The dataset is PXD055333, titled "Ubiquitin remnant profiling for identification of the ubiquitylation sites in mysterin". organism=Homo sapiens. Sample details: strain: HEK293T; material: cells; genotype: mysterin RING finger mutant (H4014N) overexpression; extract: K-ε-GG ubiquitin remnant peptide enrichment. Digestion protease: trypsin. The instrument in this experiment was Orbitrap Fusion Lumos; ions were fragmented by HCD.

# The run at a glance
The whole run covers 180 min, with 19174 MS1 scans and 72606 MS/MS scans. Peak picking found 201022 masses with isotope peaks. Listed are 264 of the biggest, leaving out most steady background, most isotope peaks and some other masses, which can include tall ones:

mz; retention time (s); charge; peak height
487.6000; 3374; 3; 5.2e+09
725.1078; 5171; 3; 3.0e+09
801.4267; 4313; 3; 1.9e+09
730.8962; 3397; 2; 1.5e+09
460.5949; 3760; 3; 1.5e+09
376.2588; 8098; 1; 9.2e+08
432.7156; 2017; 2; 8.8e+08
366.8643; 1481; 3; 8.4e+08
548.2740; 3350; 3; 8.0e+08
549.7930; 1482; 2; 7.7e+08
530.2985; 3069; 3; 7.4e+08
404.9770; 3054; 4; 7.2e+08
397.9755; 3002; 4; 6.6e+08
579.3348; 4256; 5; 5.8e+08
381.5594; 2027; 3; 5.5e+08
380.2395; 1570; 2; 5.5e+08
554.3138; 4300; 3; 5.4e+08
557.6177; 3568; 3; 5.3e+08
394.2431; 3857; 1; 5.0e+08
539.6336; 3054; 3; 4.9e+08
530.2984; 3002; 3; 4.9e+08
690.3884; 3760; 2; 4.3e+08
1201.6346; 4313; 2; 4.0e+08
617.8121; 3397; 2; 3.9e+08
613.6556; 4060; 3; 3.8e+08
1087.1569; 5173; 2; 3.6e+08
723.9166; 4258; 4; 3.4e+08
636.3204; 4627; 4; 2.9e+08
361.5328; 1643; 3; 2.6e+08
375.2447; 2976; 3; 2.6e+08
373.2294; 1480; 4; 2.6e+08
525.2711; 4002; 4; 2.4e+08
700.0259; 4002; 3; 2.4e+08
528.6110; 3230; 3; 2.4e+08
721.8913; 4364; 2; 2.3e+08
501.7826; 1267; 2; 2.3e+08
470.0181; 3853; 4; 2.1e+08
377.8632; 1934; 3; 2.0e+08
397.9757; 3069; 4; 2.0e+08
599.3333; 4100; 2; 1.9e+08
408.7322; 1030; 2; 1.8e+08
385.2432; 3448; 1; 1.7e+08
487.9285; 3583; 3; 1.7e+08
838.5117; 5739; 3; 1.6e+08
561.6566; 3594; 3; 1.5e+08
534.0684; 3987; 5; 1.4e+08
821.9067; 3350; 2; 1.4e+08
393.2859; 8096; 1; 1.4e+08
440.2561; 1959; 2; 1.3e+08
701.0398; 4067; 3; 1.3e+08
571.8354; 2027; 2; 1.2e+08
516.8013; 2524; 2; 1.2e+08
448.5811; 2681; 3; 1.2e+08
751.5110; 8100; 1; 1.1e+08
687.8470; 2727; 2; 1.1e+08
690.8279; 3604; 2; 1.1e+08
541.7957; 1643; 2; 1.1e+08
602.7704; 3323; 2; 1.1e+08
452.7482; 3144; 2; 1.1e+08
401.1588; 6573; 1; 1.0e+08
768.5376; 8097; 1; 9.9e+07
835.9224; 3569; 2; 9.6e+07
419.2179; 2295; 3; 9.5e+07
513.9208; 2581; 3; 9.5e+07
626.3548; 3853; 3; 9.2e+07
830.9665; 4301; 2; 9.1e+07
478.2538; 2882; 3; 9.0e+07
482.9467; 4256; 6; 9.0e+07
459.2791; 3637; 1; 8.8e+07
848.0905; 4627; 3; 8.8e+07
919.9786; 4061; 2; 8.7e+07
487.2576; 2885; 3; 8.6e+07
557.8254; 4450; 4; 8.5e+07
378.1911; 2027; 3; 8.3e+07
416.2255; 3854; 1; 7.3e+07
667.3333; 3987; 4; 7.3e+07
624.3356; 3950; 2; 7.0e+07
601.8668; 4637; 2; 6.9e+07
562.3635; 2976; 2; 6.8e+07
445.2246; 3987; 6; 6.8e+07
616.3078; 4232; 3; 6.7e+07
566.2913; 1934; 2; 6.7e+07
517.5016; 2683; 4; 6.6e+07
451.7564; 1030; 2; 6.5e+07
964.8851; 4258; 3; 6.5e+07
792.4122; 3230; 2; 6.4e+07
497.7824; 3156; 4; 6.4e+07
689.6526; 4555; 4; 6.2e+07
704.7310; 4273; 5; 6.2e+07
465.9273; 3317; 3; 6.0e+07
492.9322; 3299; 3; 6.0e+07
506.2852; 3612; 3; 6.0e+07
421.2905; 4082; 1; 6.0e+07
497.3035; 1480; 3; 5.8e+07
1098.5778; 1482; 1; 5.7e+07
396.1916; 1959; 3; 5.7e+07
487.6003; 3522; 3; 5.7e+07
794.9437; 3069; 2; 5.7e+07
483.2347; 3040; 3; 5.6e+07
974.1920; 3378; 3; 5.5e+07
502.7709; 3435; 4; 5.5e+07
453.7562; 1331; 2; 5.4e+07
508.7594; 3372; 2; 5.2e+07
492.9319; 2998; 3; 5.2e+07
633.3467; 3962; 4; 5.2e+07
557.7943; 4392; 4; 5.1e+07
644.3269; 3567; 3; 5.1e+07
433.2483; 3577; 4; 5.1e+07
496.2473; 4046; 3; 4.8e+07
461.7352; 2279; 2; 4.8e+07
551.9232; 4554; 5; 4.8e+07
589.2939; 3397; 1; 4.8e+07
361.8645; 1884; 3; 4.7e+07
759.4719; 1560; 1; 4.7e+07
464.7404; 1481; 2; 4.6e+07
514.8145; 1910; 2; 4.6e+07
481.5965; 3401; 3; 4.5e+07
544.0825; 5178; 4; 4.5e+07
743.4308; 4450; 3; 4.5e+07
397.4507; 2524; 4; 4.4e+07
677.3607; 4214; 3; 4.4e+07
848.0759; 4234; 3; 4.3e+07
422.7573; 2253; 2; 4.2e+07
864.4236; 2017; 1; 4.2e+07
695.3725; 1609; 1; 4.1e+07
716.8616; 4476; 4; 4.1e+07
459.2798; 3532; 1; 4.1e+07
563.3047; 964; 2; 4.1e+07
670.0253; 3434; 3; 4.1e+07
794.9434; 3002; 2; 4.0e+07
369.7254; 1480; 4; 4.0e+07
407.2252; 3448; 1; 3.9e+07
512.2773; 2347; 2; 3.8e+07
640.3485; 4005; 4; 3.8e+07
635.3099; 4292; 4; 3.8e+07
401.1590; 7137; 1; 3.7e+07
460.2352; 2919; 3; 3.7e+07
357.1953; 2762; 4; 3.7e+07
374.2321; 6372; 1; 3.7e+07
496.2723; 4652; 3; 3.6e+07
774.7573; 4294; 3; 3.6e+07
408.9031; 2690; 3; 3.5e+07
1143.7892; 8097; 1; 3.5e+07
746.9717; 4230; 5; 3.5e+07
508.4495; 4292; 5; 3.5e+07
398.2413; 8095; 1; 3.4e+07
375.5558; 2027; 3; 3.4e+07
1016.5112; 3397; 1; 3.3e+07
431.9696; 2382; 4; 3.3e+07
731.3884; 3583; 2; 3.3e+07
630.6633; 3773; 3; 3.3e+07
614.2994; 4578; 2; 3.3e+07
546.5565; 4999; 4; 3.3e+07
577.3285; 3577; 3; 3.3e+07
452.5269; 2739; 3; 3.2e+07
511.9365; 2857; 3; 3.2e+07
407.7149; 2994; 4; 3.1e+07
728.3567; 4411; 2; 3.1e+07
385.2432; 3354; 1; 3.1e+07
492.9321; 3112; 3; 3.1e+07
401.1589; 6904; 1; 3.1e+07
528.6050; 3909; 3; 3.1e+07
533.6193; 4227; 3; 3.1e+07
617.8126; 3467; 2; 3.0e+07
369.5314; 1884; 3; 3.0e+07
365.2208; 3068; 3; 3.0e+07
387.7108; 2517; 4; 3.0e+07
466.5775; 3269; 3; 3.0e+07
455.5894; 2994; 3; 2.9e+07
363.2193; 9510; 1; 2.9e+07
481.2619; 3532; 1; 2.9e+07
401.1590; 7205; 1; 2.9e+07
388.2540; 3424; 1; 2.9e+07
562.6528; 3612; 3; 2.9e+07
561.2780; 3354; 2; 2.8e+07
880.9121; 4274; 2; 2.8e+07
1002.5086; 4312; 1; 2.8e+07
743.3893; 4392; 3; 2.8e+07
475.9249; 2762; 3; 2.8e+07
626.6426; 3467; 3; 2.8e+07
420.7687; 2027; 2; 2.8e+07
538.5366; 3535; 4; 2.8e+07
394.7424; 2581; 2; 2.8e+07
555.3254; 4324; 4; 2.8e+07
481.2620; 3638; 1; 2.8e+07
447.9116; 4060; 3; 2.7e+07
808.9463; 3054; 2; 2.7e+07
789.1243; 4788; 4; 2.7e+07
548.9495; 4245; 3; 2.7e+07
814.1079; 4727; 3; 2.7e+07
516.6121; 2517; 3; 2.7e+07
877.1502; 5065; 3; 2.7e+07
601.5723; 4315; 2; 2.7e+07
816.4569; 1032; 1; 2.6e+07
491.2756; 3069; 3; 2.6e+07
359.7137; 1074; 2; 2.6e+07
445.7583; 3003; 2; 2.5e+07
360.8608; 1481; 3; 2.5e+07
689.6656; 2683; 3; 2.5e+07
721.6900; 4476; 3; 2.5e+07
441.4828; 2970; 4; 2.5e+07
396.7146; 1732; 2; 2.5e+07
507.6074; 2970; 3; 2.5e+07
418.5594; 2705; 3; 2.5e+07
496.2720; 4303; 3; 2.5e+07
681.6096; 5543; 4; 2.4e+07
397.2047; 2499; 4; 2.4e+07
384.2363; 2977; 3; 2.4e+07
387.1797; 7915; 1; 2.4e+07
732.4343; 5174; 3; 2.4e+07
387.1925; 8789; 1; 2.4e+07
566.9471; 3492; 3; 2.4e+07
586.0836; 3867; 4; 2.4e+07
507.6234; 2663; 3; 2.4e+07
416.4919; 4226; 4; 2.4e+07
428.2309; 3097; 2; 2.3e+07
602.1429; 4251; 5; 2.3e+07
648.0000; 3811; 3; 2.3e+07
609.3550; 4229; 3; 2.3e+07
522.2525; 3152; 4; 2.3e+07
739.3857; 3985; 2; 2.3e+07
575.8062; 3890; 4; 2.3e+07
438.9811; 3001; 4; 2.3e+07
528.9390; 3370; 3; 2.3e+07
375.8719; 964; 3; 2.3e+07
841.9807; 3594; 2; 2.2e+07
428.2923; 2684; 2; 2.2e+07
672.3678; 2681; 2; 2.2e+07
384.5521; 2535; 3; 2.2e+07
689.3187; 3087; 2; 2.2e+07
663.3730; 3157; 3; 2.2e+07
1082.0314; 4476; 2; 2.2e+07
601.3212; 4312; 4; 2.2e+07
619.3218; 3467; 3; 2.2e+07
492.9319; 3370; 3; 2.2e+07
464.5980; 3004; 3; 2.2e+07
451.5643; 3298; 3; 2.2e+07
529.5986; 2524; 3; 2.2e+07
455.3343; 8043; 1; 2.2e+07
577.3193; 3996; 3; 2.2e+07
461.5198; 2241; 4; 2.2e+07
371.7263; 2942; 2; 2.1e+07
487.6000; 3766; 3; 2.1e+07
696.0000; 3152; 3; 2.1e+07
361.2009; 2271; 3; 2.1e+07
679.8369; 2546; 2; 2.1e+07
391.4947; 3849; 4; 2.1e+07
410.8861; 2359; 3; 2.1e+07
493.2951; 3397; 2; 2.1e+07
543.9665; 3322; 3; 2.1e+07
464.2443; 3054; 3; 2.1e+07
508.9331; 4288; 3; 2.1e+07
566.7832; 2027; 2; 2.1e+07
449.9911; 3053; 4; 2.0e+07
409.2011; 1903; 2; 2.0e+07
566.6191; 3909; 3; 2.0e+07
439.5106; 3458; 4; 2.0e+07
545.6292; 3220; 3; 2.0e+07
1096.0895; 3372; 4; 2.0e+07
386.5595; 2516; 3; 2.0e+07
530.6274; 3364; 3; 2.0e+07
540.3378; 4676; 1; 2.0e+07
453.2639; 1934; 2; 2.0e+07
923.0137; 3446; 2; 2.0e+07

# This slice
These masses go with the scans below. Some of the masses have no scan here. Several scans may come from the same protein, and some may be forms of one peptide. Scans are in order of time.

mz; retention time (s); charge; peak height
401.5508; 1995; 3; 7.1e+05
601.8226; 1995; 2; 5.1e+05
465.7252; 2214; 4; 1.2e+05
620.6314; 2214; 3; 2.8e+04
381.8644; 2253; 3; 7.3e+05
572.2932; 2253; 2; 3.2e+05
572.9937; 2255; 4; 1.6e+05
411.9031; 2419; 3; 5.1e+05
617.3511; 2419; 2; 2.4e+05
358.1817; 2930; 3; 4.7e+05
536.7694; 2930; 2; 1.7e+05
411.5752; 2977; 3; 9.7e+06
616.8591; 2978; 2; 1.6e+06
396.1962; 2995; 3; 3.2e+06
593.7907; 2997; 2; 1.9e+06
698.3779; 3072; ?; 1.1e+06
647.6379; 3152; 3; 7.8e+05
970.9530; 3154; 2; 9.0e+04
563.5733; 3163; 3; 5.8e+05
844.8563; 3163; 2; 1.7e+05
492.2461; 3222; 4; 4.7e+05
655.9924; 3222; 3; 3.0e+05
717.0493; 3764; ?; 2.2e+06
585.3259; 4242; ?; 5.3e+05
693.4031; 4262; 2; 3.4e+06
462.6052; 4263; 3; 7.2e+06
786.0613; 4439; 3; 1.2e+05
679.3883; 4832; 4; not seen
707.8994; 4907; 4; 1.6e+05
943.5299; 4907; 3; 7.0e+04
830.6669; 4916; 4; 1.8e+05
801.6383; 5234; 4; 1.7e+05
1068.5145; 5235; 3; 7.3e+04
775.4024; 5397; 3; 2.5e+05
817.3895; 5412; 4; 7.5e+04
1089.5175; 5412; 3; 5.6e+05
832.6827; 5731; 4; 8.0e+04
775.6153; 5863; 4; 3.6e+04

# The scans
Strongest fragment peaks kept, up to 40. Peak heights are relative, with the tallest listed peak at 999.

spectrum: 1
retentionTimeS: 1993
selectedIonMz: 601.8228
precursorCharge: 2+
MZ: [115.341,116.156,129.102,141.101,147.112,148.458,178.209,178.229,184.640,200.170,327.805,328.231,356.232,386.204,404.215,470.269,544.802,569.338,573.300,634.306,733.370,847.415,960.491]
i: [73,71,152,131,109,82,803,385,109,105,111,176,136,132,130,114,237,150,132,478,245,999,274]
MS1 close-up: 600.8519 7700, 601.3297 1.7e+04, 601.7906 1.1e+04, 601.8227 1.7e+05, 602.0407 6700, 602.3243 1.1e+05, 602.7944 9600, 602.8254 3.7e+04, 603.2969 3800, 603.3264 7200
Putative peptide: K(+114.04)LNVTEQEK (secure)
Peak annotations: y1-H2O at 129.10, y1 at 147.11, a2 at 328.23, b2 at 356.23, y3-H2O at 386.20, y3 at 404.22, b3 at 470.27, b4 at 569.34, y5 at 634.31, y6 at 733.37, y7 at 847.42, y8 at 960.49

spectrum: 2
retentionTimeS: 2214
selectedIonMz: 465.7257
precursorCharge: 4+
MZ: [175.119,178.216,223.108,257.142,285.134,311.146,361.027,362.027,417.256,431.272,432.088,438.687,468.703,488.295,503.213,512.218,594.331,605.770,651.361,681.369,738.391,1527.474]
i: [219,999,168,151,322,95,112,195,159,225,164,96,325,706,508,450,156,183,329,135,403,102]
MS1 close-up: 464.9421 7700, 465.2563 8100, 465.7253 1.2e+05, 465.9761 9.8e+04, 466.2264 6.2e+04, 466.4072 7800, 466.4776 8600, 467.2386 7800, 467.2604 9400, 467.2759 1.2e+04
Putative peptide: FHAQHEGESVSYAK(+114.04)R (secure)
Peak annotations: y1 at 175.12, a2 at 257.14, b2 at 285.13, b5++ at 311.15, y2 at 417.26, b8++ at 468.70, y3 at 488.30, b9-H2O++ at 503.21, b9++ at 512.22, y4 at 651.36, y5 at 738.39

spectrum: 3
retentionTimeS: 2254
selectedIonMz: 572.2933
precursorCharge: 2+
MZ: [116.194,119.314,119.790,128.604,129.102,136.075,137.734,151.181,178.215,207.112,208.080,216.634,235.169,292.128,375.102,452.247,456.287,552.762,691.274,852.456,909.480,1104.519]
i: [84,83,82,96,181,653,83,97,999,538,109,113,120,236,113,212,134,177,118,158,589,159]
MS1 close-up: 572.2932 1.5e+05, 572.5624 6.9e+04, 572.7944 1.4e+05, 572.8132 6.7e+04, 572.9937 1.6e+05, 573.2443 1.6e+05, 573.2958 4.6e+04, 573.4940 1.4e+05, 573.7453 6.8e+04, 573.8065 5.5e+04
Putative peptide: AYGASK(+114.04)TFGK (probable)
Peak annotations: y1-H2O at 129.10, Imm-Y at 136.08, a2 at 207.11, b3 at 292.13, y4 at 452.25, y7 at 852.46, y8 at 909.48

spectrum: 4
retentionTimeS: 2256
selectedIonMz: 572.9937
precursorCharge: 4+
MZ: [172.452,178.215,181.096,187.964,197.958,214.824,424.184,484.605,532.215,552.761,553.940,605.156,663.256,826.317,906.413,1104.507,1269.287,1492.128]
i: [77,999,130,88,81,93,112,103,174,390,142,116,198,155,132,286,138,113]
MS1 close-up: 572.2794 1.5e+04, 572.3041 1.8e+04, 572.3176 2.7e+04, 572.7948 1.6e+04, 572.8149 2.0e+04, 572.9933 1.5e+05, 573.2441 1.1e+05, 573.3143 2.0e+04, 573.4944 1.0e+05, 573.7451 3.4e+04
Putative peptide: KENC(+57.02)MYQAC(+57.02)PTQDC(+57.02)NK(+114.04)K (probable)
Peak annotations: b4 at 532.22, y8++ at 552.76, b5 at 663.26, b6 at 826.32, y6 at 906.41, y8 at 1104.51

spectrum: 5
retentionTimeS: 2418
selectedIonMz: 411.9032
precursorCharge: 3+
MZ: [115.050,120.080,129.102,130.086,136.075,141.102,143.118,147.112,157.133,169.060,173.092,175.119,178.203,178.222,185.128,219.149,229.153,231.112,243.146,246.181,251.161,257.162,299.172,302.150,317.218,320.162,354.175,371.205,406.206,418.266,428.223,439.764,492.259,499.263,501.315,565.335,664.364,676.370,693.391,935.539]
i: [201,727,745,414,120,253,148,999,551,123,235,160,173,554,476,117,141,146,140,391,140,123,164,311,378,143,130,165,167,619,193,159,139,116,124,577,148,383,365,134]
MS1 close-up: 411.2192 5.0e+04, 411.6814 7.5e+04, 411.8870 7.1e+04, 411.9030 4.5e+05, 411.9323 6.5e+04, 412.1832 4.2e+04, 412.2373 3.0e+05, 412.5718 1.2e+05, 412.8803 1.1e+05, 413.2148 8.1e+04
Putative peptide: IANK(+114.04)QFTAVK (secure)
Peak annotations: Imm-F at 120.08, y1-H2O at 129.10, y1-NH3 at 130.09, y1 at 147.11, a2 at 157.13, internal TA at 173.09, b2 at 185.13, y2-NH3 at 229.15, y2 at 246.18, b3 at 299.17, internal FTA-H2O at 302.15, y3 at 317.22, internal FTA at 320.16, internal K(+114.04)Q at 371.21, y4 at 418.27, internal ANK(+114.04) at 428.22, y5 at 565.34, y6-NH3 at 676.37, y6 at 693.39, y7 at 935.54

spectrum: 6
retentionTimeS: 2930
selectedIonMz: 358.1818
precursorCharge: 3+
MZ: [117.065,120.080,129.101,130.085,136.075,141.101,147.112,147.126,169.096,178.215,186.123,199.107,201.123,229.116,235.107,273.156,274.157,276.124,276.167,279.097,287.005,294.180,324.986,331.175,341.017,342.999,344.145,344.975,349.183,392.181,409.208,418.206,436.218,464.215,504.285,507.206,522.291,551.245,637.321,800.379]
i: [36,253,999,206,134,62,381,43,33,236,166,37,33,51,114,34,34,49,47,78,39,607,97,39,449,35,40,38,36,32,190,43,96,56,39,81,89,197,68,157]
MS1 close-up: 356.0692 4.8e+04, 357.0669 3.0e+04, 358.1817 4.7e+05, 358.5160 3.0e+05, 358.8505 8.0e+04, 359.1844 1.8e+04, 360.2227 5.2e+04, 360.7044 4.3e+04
Putative peptide: SGKYDLDFK (secure)
Peak annotations: a2 at 117.07, Imm-F at 120.08, y1-H2O at 129.10, y1-NH3 at 130.09, Imm-Y at 136.08, y1 at 147.11, internal GK at 186.12, internal DL-CO at 201.12, internal DL at 229.12, b3 at 273.16, b5++ at 276.12, internal YD at 279.10, y2 at 294.18, internal DLD at 344.15, y3-NH3 at 392.18, y3 at 409.21, b4-H2O at 418.21, b4 at 436.22, internal GKYD at 464.22, y4-H2O at 504.29, internal YDLD at 507.21, y4 at 522.29, b5 at 551.25, y5 at 637.32, y6 at 800.38

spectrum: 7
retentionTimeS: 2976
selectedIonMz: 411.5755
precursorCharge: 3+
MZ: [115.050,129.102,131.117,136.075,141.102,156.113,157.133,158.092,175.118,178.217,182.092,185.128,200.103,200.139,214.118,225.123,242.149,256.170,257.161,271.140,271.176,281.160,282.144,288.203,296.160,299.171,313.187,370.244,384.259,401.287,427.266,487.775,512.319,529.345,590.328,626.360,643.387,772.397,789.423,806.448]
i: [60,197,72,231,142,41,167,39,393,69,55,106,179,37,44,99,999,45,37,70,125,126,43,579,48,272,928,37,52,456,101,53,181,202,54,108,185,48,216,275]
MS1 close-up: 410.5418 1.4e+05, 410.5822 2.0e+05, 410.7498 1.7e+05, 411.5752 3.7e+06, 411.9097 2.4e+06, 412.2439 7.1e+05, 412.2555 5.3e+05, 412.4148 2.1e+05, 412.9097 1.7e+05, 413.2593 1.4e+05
Putative peptide: LAK(+114.04)YNQLLR (secure)
Peak annotations: Imm-Y at 136.08, a2 at 157.13, y1-NH3 at 158.09, y1 at 175.12, b2 at 185.13, internal QL at 242.15, y2-NH3 at 271.18, y2 at 288.20, y3-NH3 at 384.26, y3 at 401.29, b3 at 427.27, y4-NH3 at 512.32, y4 at 529.35, b4 at 590.33, y5-NH3 at 626.36, y5 at 643.39, y6-NH3 at 789.42, y6 at 806.45

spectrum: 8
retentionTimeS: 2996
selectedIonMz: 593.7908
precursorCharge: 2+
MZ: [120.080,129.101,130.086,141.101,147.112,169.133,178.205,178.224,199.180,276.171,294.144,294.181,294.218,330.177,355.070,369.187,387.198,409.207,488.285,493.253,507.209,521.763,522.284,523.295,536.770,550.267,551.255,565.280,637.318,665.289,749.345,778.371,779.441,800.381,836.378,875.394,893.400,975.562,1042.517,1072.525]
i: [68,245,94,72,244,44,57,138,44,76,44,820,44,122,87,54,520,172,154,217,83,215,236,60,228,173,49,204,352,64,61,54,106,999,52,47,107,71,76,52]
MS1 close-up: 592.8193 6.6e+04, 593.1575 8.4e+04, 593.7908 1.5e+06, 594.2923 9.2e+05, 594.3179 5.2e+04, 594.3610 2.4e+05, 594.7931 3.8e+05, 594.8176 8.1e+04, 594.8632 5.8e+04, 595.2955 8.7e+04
Relative to scan 6, this peptide measures about 114.04 Da heavier. The peaks in common include scan 6's y1, y2, y3, y5 and y6. Moved by the same mass: scan 6's b3 to 387.20, b5 to 665.29.
Putative peptide: SGK(+114.04)YDLDFK (secure)
Peak annotations: Imm-F at 120.08, y1-H2O at 129.10, y1-NH3 at 130.09, y1 at 147.11, y2-H2O at 276.17, y2 at 294.18, b3-H2O at 369.19, b3 at 387.20, y3 at 409.21, internal YDLD at 507.21, y7++ at 521.76, y5 at 637.32, b5 at 665.29, b6 at 778.37, y6 at 800.38, b7-H2O at 875.39, b7 at 893.40, y7 at 1042.52

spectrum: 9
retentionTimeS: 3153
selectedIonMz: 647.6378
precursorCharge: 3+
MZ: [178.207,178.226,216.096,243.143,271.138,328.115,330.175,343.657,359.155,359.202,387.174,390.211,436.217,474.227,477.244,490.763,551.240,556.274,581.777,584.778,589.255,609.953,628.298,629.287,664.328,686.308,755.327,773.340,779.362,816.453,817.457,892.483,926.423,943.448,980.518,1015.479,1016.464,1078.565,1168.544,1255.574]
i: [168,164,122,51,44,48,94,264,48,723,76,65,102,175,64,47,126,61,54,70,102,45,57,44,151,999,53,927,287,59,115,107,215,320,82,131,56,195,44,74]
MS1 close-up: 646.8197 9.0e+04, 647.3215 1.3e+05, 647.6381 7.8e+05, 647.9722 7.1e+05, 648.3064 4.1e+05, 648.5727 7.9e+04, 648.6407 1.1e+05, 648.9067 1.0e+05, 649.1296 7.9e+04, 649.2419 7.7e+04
Relative to scan 6, this peptide measures about 868.37 Da heavier. The peaks in common include scan 6's b4 and b5. Shifted by that mass: that scan's y1 to 1015.48 (y8 here).
Putative peptide: SGKYDLDFK(+114.04)SPDDPSR (secure)
Peak annotations: internal PDD at 328.12, internal K(+114.04)S at 330.18, y6++ at 343.66, y3 at 359.20, y7++ at 387.17, internal FK(+114.04) at 390.21, b4 at 436.22, y4 at 474.23, internal FK(+114.04)S at 477.24, b5 at 551.24, y9++ at 581.78, b9++ at 584.78, y5 at 589.26, b10++ at 628.30, b6 at 664.33, y6 at 686.31, y7-H2O at 755.33, y7 at 773.34, b7 at 779.36, b8 at 926.42, y8 at 1015.48

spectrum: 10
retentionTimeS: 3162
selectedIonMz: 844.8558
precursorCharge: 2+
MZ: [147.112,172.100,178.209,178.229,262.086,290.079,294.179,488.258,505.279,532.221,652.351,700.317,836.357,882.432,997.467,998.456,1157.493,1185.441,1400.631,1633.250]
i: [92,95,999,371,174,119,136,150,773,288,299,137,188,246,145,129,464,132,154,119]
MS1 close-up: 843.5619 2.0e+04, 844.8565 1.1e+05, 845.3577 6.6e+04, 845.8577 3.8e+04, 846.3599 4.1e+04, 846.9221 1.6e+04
Putative peptide: C(+57.02)EK(+114.04)C(+57.02)DTEFPNFK (secure)
Peak annotations: y1 at 147.11, a2 at 262.09, b2 at 290.08, y2 at 294.18, y4-NH3 at 488.26, y4 at 505.28, b3 at 532.22, y5 at 652.35, y10++ at 700.32, precursor-NH3++ at 836.36, y7 at 882.43, y8 at 997.47, y9 at 1157.49

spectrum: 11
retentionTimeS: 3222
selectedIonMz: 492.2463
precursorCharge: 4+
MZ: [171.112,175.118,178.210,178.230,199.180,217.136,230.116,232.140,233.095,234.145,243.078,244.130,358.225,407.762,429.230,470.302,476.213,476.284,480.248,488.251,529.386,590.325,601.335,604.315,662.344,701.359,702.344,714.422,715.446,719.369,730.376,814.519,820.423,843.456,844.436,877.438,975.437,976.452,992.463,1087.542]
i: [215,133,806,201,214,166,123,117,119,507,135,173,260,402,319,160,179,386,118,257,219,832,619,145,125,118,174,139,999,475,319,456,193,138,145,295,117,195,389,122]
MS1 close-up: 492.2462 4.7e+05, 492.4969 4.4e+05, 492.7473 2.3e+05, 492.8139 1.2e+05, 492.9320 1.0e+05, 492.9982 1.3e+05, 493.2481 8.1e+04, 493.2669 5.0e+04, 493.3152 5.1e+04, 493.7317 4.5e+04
Putative peptide: IDKLMIEMDGTENK(+114.04)SK (secure)
Peak annotations: y2 at 234.15, internal DK at 244.13, b4 at 470.30, y3 at 476.28, internal DKLM at 488.25, y4 at 590.33, b5 at 601.34, y5-H2O at 701.36, y5-NH3 at 702.34, b6 at 714.42, y5 at 719.37, y6 at 820.42, b7 at 843.46, y7 at 877.44, y8-NH3 at 975.44, y8 at 992.46

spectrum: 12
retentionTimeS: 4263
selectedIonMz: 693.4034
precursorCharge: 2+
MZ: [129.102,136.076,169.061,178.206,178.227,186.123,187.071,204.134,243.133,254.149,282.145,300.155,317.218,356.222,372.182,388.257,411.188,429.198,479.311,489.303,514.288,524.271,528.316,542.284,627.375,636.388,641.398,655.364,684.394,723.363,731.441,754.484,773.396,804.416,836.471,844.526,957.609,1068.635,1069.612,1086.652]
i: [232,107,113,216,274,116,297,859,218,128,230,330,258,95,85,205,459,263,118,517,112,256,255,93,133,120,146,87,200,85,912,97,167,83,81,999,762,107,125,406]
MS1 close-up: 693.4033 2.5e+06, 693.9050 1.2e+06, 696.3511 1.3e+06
Putative peptide: EGLELLK(+114.04)TAIGK (secure)
Peak annotations: y1-H2O at 129.10, b2-H2O at 169.06, y2-H2O at 186.12, b2 at 187.07, y2 at 204.13, internal LE at 243.13, b3-H2O at 282.15, b3 at 300.16, y3 at 317.22, y4 at 388.26, b4-H2O at 411.19, b4 at 429.20, y8++ at 479.31, y5 at 489.30, a5 at 514.29, b5-H2O at 524.27, internal LK(+114.04)TA at 528.32, b5 at 542.28, a6 at 627.38, b6 at 655.36, precursor-H2O++ at 684.39, y6 at 731.44, y7 at 844.53, y8 at 957.61, y9-H2O at 1068.64, y9 at 1086.65

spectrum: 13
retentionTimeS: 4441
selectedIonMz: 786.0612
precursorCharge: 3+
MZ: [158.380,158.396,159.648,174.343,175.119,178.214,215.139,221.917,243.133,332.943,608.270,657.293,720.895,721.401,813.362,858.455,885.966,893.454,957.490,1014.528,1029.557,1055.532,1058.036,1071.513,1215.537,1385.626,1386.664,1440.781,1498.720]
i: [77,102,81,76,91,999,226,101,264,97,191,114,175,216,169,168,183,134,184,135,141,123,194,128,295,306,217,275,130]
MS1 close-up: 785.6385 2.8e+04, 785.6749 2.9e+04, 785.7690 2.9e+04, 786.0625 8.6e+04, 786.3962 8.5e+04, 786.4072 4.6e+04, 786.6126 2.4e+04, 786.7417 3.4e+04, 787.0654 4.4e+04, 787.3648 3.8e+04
Putative peptide: SKDSLVDIIGIC(+57.02)K(+114.04)SYEDATK (uncertain)
Peak annotations: y9++ at 608.27, y7 at 813.36, b8 at 858.46, y9 at 1215.54, y11 at 1385.63, y12 at 1498.72

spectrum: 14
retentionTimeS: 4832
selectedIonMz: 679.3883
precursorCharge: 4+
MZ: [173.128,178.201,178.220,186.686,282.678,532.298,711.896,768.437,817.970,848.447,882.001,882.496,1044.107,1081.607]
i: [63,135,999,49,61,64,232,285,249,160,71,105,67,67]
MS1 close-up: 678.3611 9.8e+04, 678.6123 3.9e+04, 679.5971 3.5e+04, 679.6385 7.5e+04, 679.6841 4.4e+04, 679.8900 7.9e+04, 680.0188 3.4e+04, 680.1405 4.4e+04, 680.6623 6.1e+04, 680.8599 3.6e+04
Putative peptide: GDTNIKPILQVINIRPITTGNSPPR (uncertain)
Peak annotations: b10-NH3++ at 532.30, y13++ at 711.90, y14++ at 768.44, y15++ at 817.97, y16++ at 882.00, y16++ 13C at 882.50

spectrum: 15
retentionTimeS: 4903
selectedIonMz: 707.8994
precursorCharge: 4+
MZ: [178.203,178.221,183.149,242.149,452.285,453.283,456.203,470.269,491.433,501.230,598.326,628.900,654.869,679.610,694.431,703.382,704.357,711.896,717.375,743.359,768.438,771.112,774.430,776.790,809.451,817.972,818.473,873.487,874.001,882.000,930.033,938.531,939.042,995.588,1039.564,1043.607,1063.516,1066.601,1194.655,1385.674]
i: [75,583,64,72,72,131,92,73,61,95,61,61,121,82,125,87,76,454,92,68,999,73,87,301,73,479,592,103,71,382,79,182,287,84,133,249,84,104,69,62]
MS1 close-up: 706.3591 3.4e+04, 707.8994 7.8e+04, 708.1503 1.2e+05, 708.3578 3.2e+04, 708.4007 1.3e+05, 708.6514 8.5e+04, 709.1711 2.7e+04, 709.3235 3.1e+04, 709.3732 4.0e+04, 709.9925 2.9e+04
Putative peptide: GDTNIK(+114.04)PILQVINIRPITTGNSPPR (probable)
Peak annotations: internal LQ at 242.15, internal PILQ at 452.29, internal IK(+114.04)P at 453.28, b5 at 501.23, y11++ at 598.33, y12++ at 654.87, precursor-H2O++++ at 703.38, y13++ at 711.90, b6 at 743.36, y14++ at 768.44, y20+++ at 776.79, y15-NH3++ at 809.45, y15++ at 817.97, y15++ 13C at 818.47, y16-NH3++ at 873.49, y16++ at 882.00, y17-NH3++ at 930.03, y17++ at 938.53, y10 at 1039.56, y19++ at 1043.61, b9 at 1066.60, b10 at 1194.66

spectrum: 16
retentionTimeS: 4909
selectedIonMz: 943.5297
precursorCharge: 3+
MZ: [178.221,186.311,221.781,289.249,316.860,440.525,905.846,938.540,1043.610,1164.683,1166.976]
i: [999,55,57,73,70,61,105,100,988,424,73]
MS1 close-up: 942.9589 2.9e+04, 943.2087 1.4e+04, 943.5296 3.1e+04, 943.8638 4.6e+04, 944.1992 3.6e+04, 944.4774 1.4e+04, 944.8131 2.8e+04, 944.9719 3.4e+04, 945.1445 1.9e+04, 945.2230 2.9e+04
Putative peptide: GDTNIK(+114.04)PILQVINIRPITTGNSPPR (uncertain)
Peak annotations: y17++ at 938.54, y19++ at 1043.61, y20++ at 1164.68

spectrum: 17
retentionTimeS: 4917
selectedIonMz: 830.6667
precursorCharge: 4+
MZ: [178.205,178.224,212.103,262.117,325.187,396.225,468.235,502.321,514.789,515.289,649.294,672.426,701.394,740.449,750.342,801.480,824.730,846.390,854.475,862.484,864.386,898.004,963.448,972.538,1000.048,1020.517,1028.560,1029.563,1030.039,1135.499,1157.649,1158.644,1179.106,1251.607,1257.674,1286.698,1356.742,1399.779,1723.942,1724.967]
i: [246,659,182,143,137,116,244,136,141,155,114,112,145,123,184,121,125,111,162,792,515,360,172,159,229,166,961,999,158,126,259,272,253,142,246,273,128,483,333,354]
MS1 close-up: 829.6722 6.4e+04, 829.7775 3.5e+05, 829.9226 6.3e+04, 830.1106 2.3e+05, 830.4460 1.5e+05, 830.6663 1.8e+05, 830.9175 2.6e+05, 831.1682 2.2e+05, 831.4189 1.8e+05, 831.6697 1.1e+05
Putative peptide: YGK(+114.04)DATNVGDEGGFAPNILENK(+114.04)EGLELLK (favoured)
Peak annotations: internal PN at 212.10, internal GGF at 262.12, internal PNI at 325.19, internal APNI at 396.23, y4 at 502.32, b5 at 649.29, y6 at 672.43, b6 at 750.34, y7 at 801.48, y14++ at 862.48, b7 at 864.39, y15++ at 898.00, b8 at 963.45, y17++ at 1000.05, y18++ at 1028.56, b10 at 1135.50, y9 at 1157.65, y9 13C at 1158.64, y21++ at 1179.11, y10 at 1286.70, y11 at 1399.78, y14 at 1723.94

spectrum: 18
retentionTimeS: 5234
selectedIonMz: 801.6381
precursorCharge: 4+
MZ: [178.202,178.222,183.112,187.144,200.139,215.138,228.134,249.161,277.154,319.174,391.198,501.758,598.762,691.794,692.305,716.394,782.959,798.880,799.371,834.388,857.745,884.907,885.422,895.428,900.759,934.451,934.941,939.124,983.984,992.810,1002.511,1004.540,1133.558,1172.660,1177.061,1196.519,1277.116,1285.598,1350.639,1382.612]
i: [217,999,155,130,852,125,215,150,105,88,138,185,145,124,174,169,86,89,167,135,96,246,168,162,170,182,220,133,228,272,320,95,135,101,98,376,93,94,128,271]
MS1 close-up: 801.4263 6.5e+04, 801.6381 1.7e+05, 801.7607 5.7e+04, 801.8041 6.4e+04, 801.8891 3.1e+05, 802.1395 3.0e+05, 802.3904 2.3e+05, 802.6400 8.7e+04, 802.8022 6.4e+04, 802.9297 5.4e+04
Putative peptide: NIYLMDTSGK(+114.04)VVTATLWGEDADKFDGSR (secure)
Peak annotations: internal TL-CO at 187.14, a2 at 200.14, internal TL at 215.14, b2 at 228.13, internal IY-CO at 249.16, internal IY at 277.15, y3 at 319.17, b3 at 391.20, y11++ at 598.76, y12++ at 691.79, y14++ at 798.88, y15++ at 834.39, y16++ at 884.91, y8 at 895.43, y24+++ at 900.76, y17++ at 934.45, y18++ at 983.98, y26+++ at 992.81, y20++ at 1133.56, y21++ at 1177.06, y11 at 1196.52, y24++ at 1350.64, y12 at 1382.61

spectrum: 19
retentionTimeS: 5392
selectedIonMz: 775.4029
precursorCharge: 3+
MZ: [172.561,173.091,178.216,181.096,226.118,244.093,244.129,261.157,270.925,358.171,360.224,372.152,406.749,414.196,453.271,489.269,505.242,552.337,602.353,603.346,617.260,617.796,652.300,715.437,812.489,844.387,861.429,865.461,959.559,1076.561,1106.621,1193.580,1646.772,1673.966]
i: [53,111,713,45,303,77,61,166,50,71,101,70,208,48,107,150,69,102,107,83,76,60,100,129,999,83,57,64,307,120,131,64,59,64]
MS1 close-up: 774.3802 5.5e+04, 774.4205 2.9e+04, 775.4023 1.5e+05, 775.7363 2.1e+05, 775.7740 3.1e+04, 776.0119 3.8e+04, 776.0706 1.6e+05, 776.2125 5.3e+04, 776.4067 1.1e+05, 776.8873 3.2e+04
Putative peptide: ATAFNEQVDK(+114.04)FFPLIEVNK (secure)
Peak annotations: b2 at 173.09, b3-H2O at 226.12, internal NE at 244.09, b3 at 244.13, y2 at 261.16, internal DK(+114.04) at 358.17, y3 at 360.22, internal NEQ at 372.15, y7++ at 406.75, internal PLIE at 453.27, y4 at 489.27, b5 at 505.24, internal PLIEV at 552.34, y5 at 602.35, b6-NH3 at 617.26, y6 at 715.44, y7 at 812.49, b8-NH3 at 844.39, y8 at 959.56, y17++ at 1076.56, y9 at 1106.62

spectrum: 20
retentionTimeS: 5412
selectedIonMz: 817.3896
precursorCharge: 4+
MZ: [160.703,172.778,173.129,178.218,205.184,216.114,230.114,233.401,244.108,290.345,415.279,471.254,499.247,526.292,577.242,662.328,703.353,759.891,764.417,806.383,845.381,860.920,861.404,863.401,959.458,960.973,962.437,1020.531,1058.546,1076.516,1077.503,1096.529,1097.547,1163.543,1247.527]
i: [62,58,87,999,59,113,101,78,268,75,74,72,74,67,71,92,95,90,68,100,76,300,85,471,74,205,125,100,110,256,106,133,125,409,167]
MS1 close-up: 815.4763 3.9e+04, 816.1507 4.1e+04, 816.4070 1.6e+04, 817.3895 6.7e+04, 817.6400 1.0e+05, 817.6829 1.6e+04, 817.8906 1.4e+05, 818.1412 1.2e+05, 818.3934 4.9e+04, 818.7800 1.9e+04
Putative peptide: GWFDAEGQALDGVSISDLK(+114.04)SGGVGGSNTNWK (probable)
Peak annotations: a2 at 216.11, b2 at 244.11, internal DLK(+114.04) at 471.25, b5 at 577.24, y5 at 662.33, y13++ at 703.35, y14++ at 759.89, y7 at 806.38, y8-H2O at 845.38, y16++ at 860.92, y8 at 863.40, y28+++ at 959.46, y18++ at 960.97, y11 at 1076.52, y21++ at 1096.53, y12 at 1163.54, b12 at 1247.53

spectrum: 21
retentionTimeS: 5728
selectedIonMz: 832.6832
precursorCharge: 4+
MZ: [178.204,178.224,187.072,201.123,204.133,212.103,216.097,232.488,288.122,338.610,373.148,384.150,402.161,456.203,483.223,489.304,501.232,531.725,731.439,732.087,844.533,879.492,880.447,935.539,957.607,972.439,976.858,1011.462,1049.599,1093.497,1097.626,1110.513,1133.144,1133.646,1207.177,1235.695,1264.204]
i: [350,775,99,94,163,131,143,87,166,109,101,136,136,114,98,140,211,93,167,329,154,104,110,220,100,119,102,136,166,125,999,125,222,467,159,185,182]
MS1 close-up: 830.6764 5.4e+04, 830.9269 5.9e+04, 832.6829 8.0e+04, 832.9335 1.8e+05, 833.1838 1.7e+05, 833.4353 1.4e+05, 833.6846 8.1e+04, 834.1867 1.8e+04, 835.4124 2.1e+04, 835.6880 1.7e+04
Against scan 12, the neutral mass is about 1941.91 Da heavier. Recurring here: that scan's y2, y5, y6, y7 and y8.
Putative peptide: DATNVGDEGGFAPNILENKEGLELLK(+114.04)TAIGK (probable)
Peak annotations: b2 at 187.07, y2 at 204.13, internal PN at 212.10, internal TN at 216.10, b3 at 288.12, b4-H2O at 384.15, b4 at 402.16, b5-H2O at 483.22, y5 at 489.30, b5 at 501.23, y6 at 731.44, y19+++ at 732.09, y7 at 844.53, y16++ at 935.54, y8 at 957.61, y19++ at 1097.63, y20++ at 1133.14, y20++ 13C at 1133.65

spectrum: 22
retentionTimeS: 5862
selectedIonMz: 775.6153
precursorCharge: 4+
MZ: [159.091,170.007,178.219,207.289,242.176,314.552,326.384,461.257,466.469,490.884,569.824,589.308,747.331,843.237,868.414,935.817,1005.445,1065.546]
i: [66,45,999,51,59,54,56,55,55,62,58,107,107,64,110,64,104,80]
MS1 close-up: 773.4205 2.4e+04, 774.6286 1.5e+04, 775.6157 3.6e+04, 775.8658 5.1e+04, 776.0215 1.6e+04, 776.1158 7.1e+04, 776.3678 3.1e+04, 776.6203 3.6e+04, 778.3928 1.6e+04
Putative peptide: SFIK(+114.04)DYPVVSIEDPFDQDDWGAWQK (uncertain)
Peak annotations: Imm-W at 159.09, y3 at 461.26, y5 at 589.31, b6 at 868.41, y8 at 1005.45

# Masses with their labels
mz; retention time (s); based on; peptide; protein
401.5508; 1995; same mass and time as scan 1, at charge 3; K(+114.04)LNVTEQEK; ENO1
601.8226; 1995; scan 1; K(+114.04)LNVTEQEK; ENO1
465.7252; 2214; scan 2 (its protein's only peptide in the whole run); FHAQHEGESVSYAK(+114.04)R; NCOA2 (rests on one peptide)
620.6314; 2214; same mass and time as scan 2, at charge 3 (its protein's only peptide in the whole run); FHAQHEGESVSYAK(+114.04)R; NCOA2 (rests on one peptide)
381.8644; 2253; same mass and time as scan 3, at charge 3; AYGASK(+114.04)TFGK; RPA1
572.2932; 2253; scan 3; AYGASK(+114.04)TFGK; RPA1
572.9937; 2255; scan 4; KENC(+57.02)MYQAC(+57.02)PTQDC(+57.02)NK(+114.04)K; RPA1
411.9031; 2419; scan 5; IANK(+114.04)QFTAVK; RPA1
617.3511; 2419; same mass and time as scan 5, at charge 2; IANK(+114.04)QFTAVK; RPA1
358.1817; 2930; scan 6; SGKYDLDFK; ENO1
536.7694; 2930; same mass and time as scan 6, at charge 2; SGKYDLDFK; ENO1
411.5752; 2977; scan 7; LAK(+114.04)YNQLLR; ENO1
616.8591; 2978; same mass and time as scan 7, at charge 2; LAK(+114.04)YNQLLR; ENO1
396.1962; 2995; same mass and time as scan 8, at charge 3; SGK(+114.04)YDLDFK; ENO1
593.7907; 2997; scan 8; SGK(+114.04)YDLDFK; ENO1
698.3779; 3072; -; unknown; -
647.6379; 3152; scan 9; SGKYDLDFK(+114.04)SPDDPSR; ENO1
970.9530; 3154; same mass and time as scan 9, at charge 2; SGKYDLDFK(+114.04)SPDDPSR; ENO1
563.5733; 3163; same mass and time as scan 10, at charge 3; C(+57.02)EK(+114.04)C(+57.02)DTEFPNFK; RPA1
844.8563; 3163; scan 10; C(+57.02)EK(+114.04)C(+57.02)DTEFPNFK; RPA1
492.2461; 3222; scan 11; IDKLMIEMDGTENK(+114.04)SK; ENO1
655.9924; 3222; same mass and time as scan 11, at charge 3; IDKLMIEMDGTENK(+114.04)SK; ENO1
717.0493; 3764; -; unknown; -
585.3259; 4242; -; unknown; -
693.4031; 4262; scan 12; EGLELLK(+114.04)TAIGK; ENO1
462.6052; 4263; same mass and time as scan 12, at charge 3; EGLELLK(+114.04)TAIGK; ENO1
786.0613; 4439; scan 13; SKDSLVDIIGIC(+57.02)K(+114.04)SYEDATK (uncertain); RPA1, if the peptide is right
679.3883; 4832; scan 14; GDTNIKPILQVINIRPITTGNSPPR (uncertain); RPA1, if the peptide is right
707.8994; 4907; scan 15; GDTNIK(+114.04)PILQVINIRPITTGNSPPR; RPA1
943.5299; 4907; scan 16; GDTNIK(+114.04)PILQVINIRPITTGNSPPR (uncertain); RPA1, if the peptide is right
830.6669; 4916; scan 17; YGK(+114.04)DATNVGDEGGFAPNILENK(+114.04)EGLELLK (uncertain); ENO1, if the peptide is right
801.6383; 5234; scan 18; NIYLMDTSGK(+114.04)VVTATLWGEDADKFDGSR; RPA1
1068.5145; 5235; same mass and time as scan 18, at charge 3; NIYLMDTSGK(+114.04)VVTATLWGEDADKFDGSR; RPA1
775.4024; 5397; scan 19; ATAFNEQVDK(+114.04)FFPLIEVNK; RPA1
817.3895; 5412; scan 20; GWFDAEGQALDGVSISDLK(+114.04)SGGVGGSNTNWK; RPA1
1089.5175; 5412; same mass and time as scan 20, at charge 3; GWFDAEGQALDGVSISDLK(+114.04)SGGVGGSNTNWK; RPA1
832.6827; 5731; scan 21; DATNVGDEGGFAPNILENKEGLELLK(+114.04)TAIGK; ENO1
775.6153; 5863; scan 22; SFIK(+114.04)DYPVVSIEDPFDQDDWGAWQK (uncertain); ENO1, if the peptide is right

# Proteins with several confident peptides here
- Scans 1, 6, 7, 8, 9, 11, 12 and 21: 7 peptides of Alpha-enolase (ENO1, P06733). These scans cover residues 81-105, 203-233, 254-269 and 404-412 of its 434 residues. Scans 17 and 22 may belong here too.
- Scans 3, 4, 5, 10, 15, 18, 19 and 20: 8 peptides of Replication protein A 70 kDa DNA-binding subunit (RPA1, P27694). These scans cover residues 17-41, 158-167, 235-253, 264-273, 345-372, 413-443, 473-489 and 500-511 of its 616 residues. Scans 13, 14 and 16 may belong here too.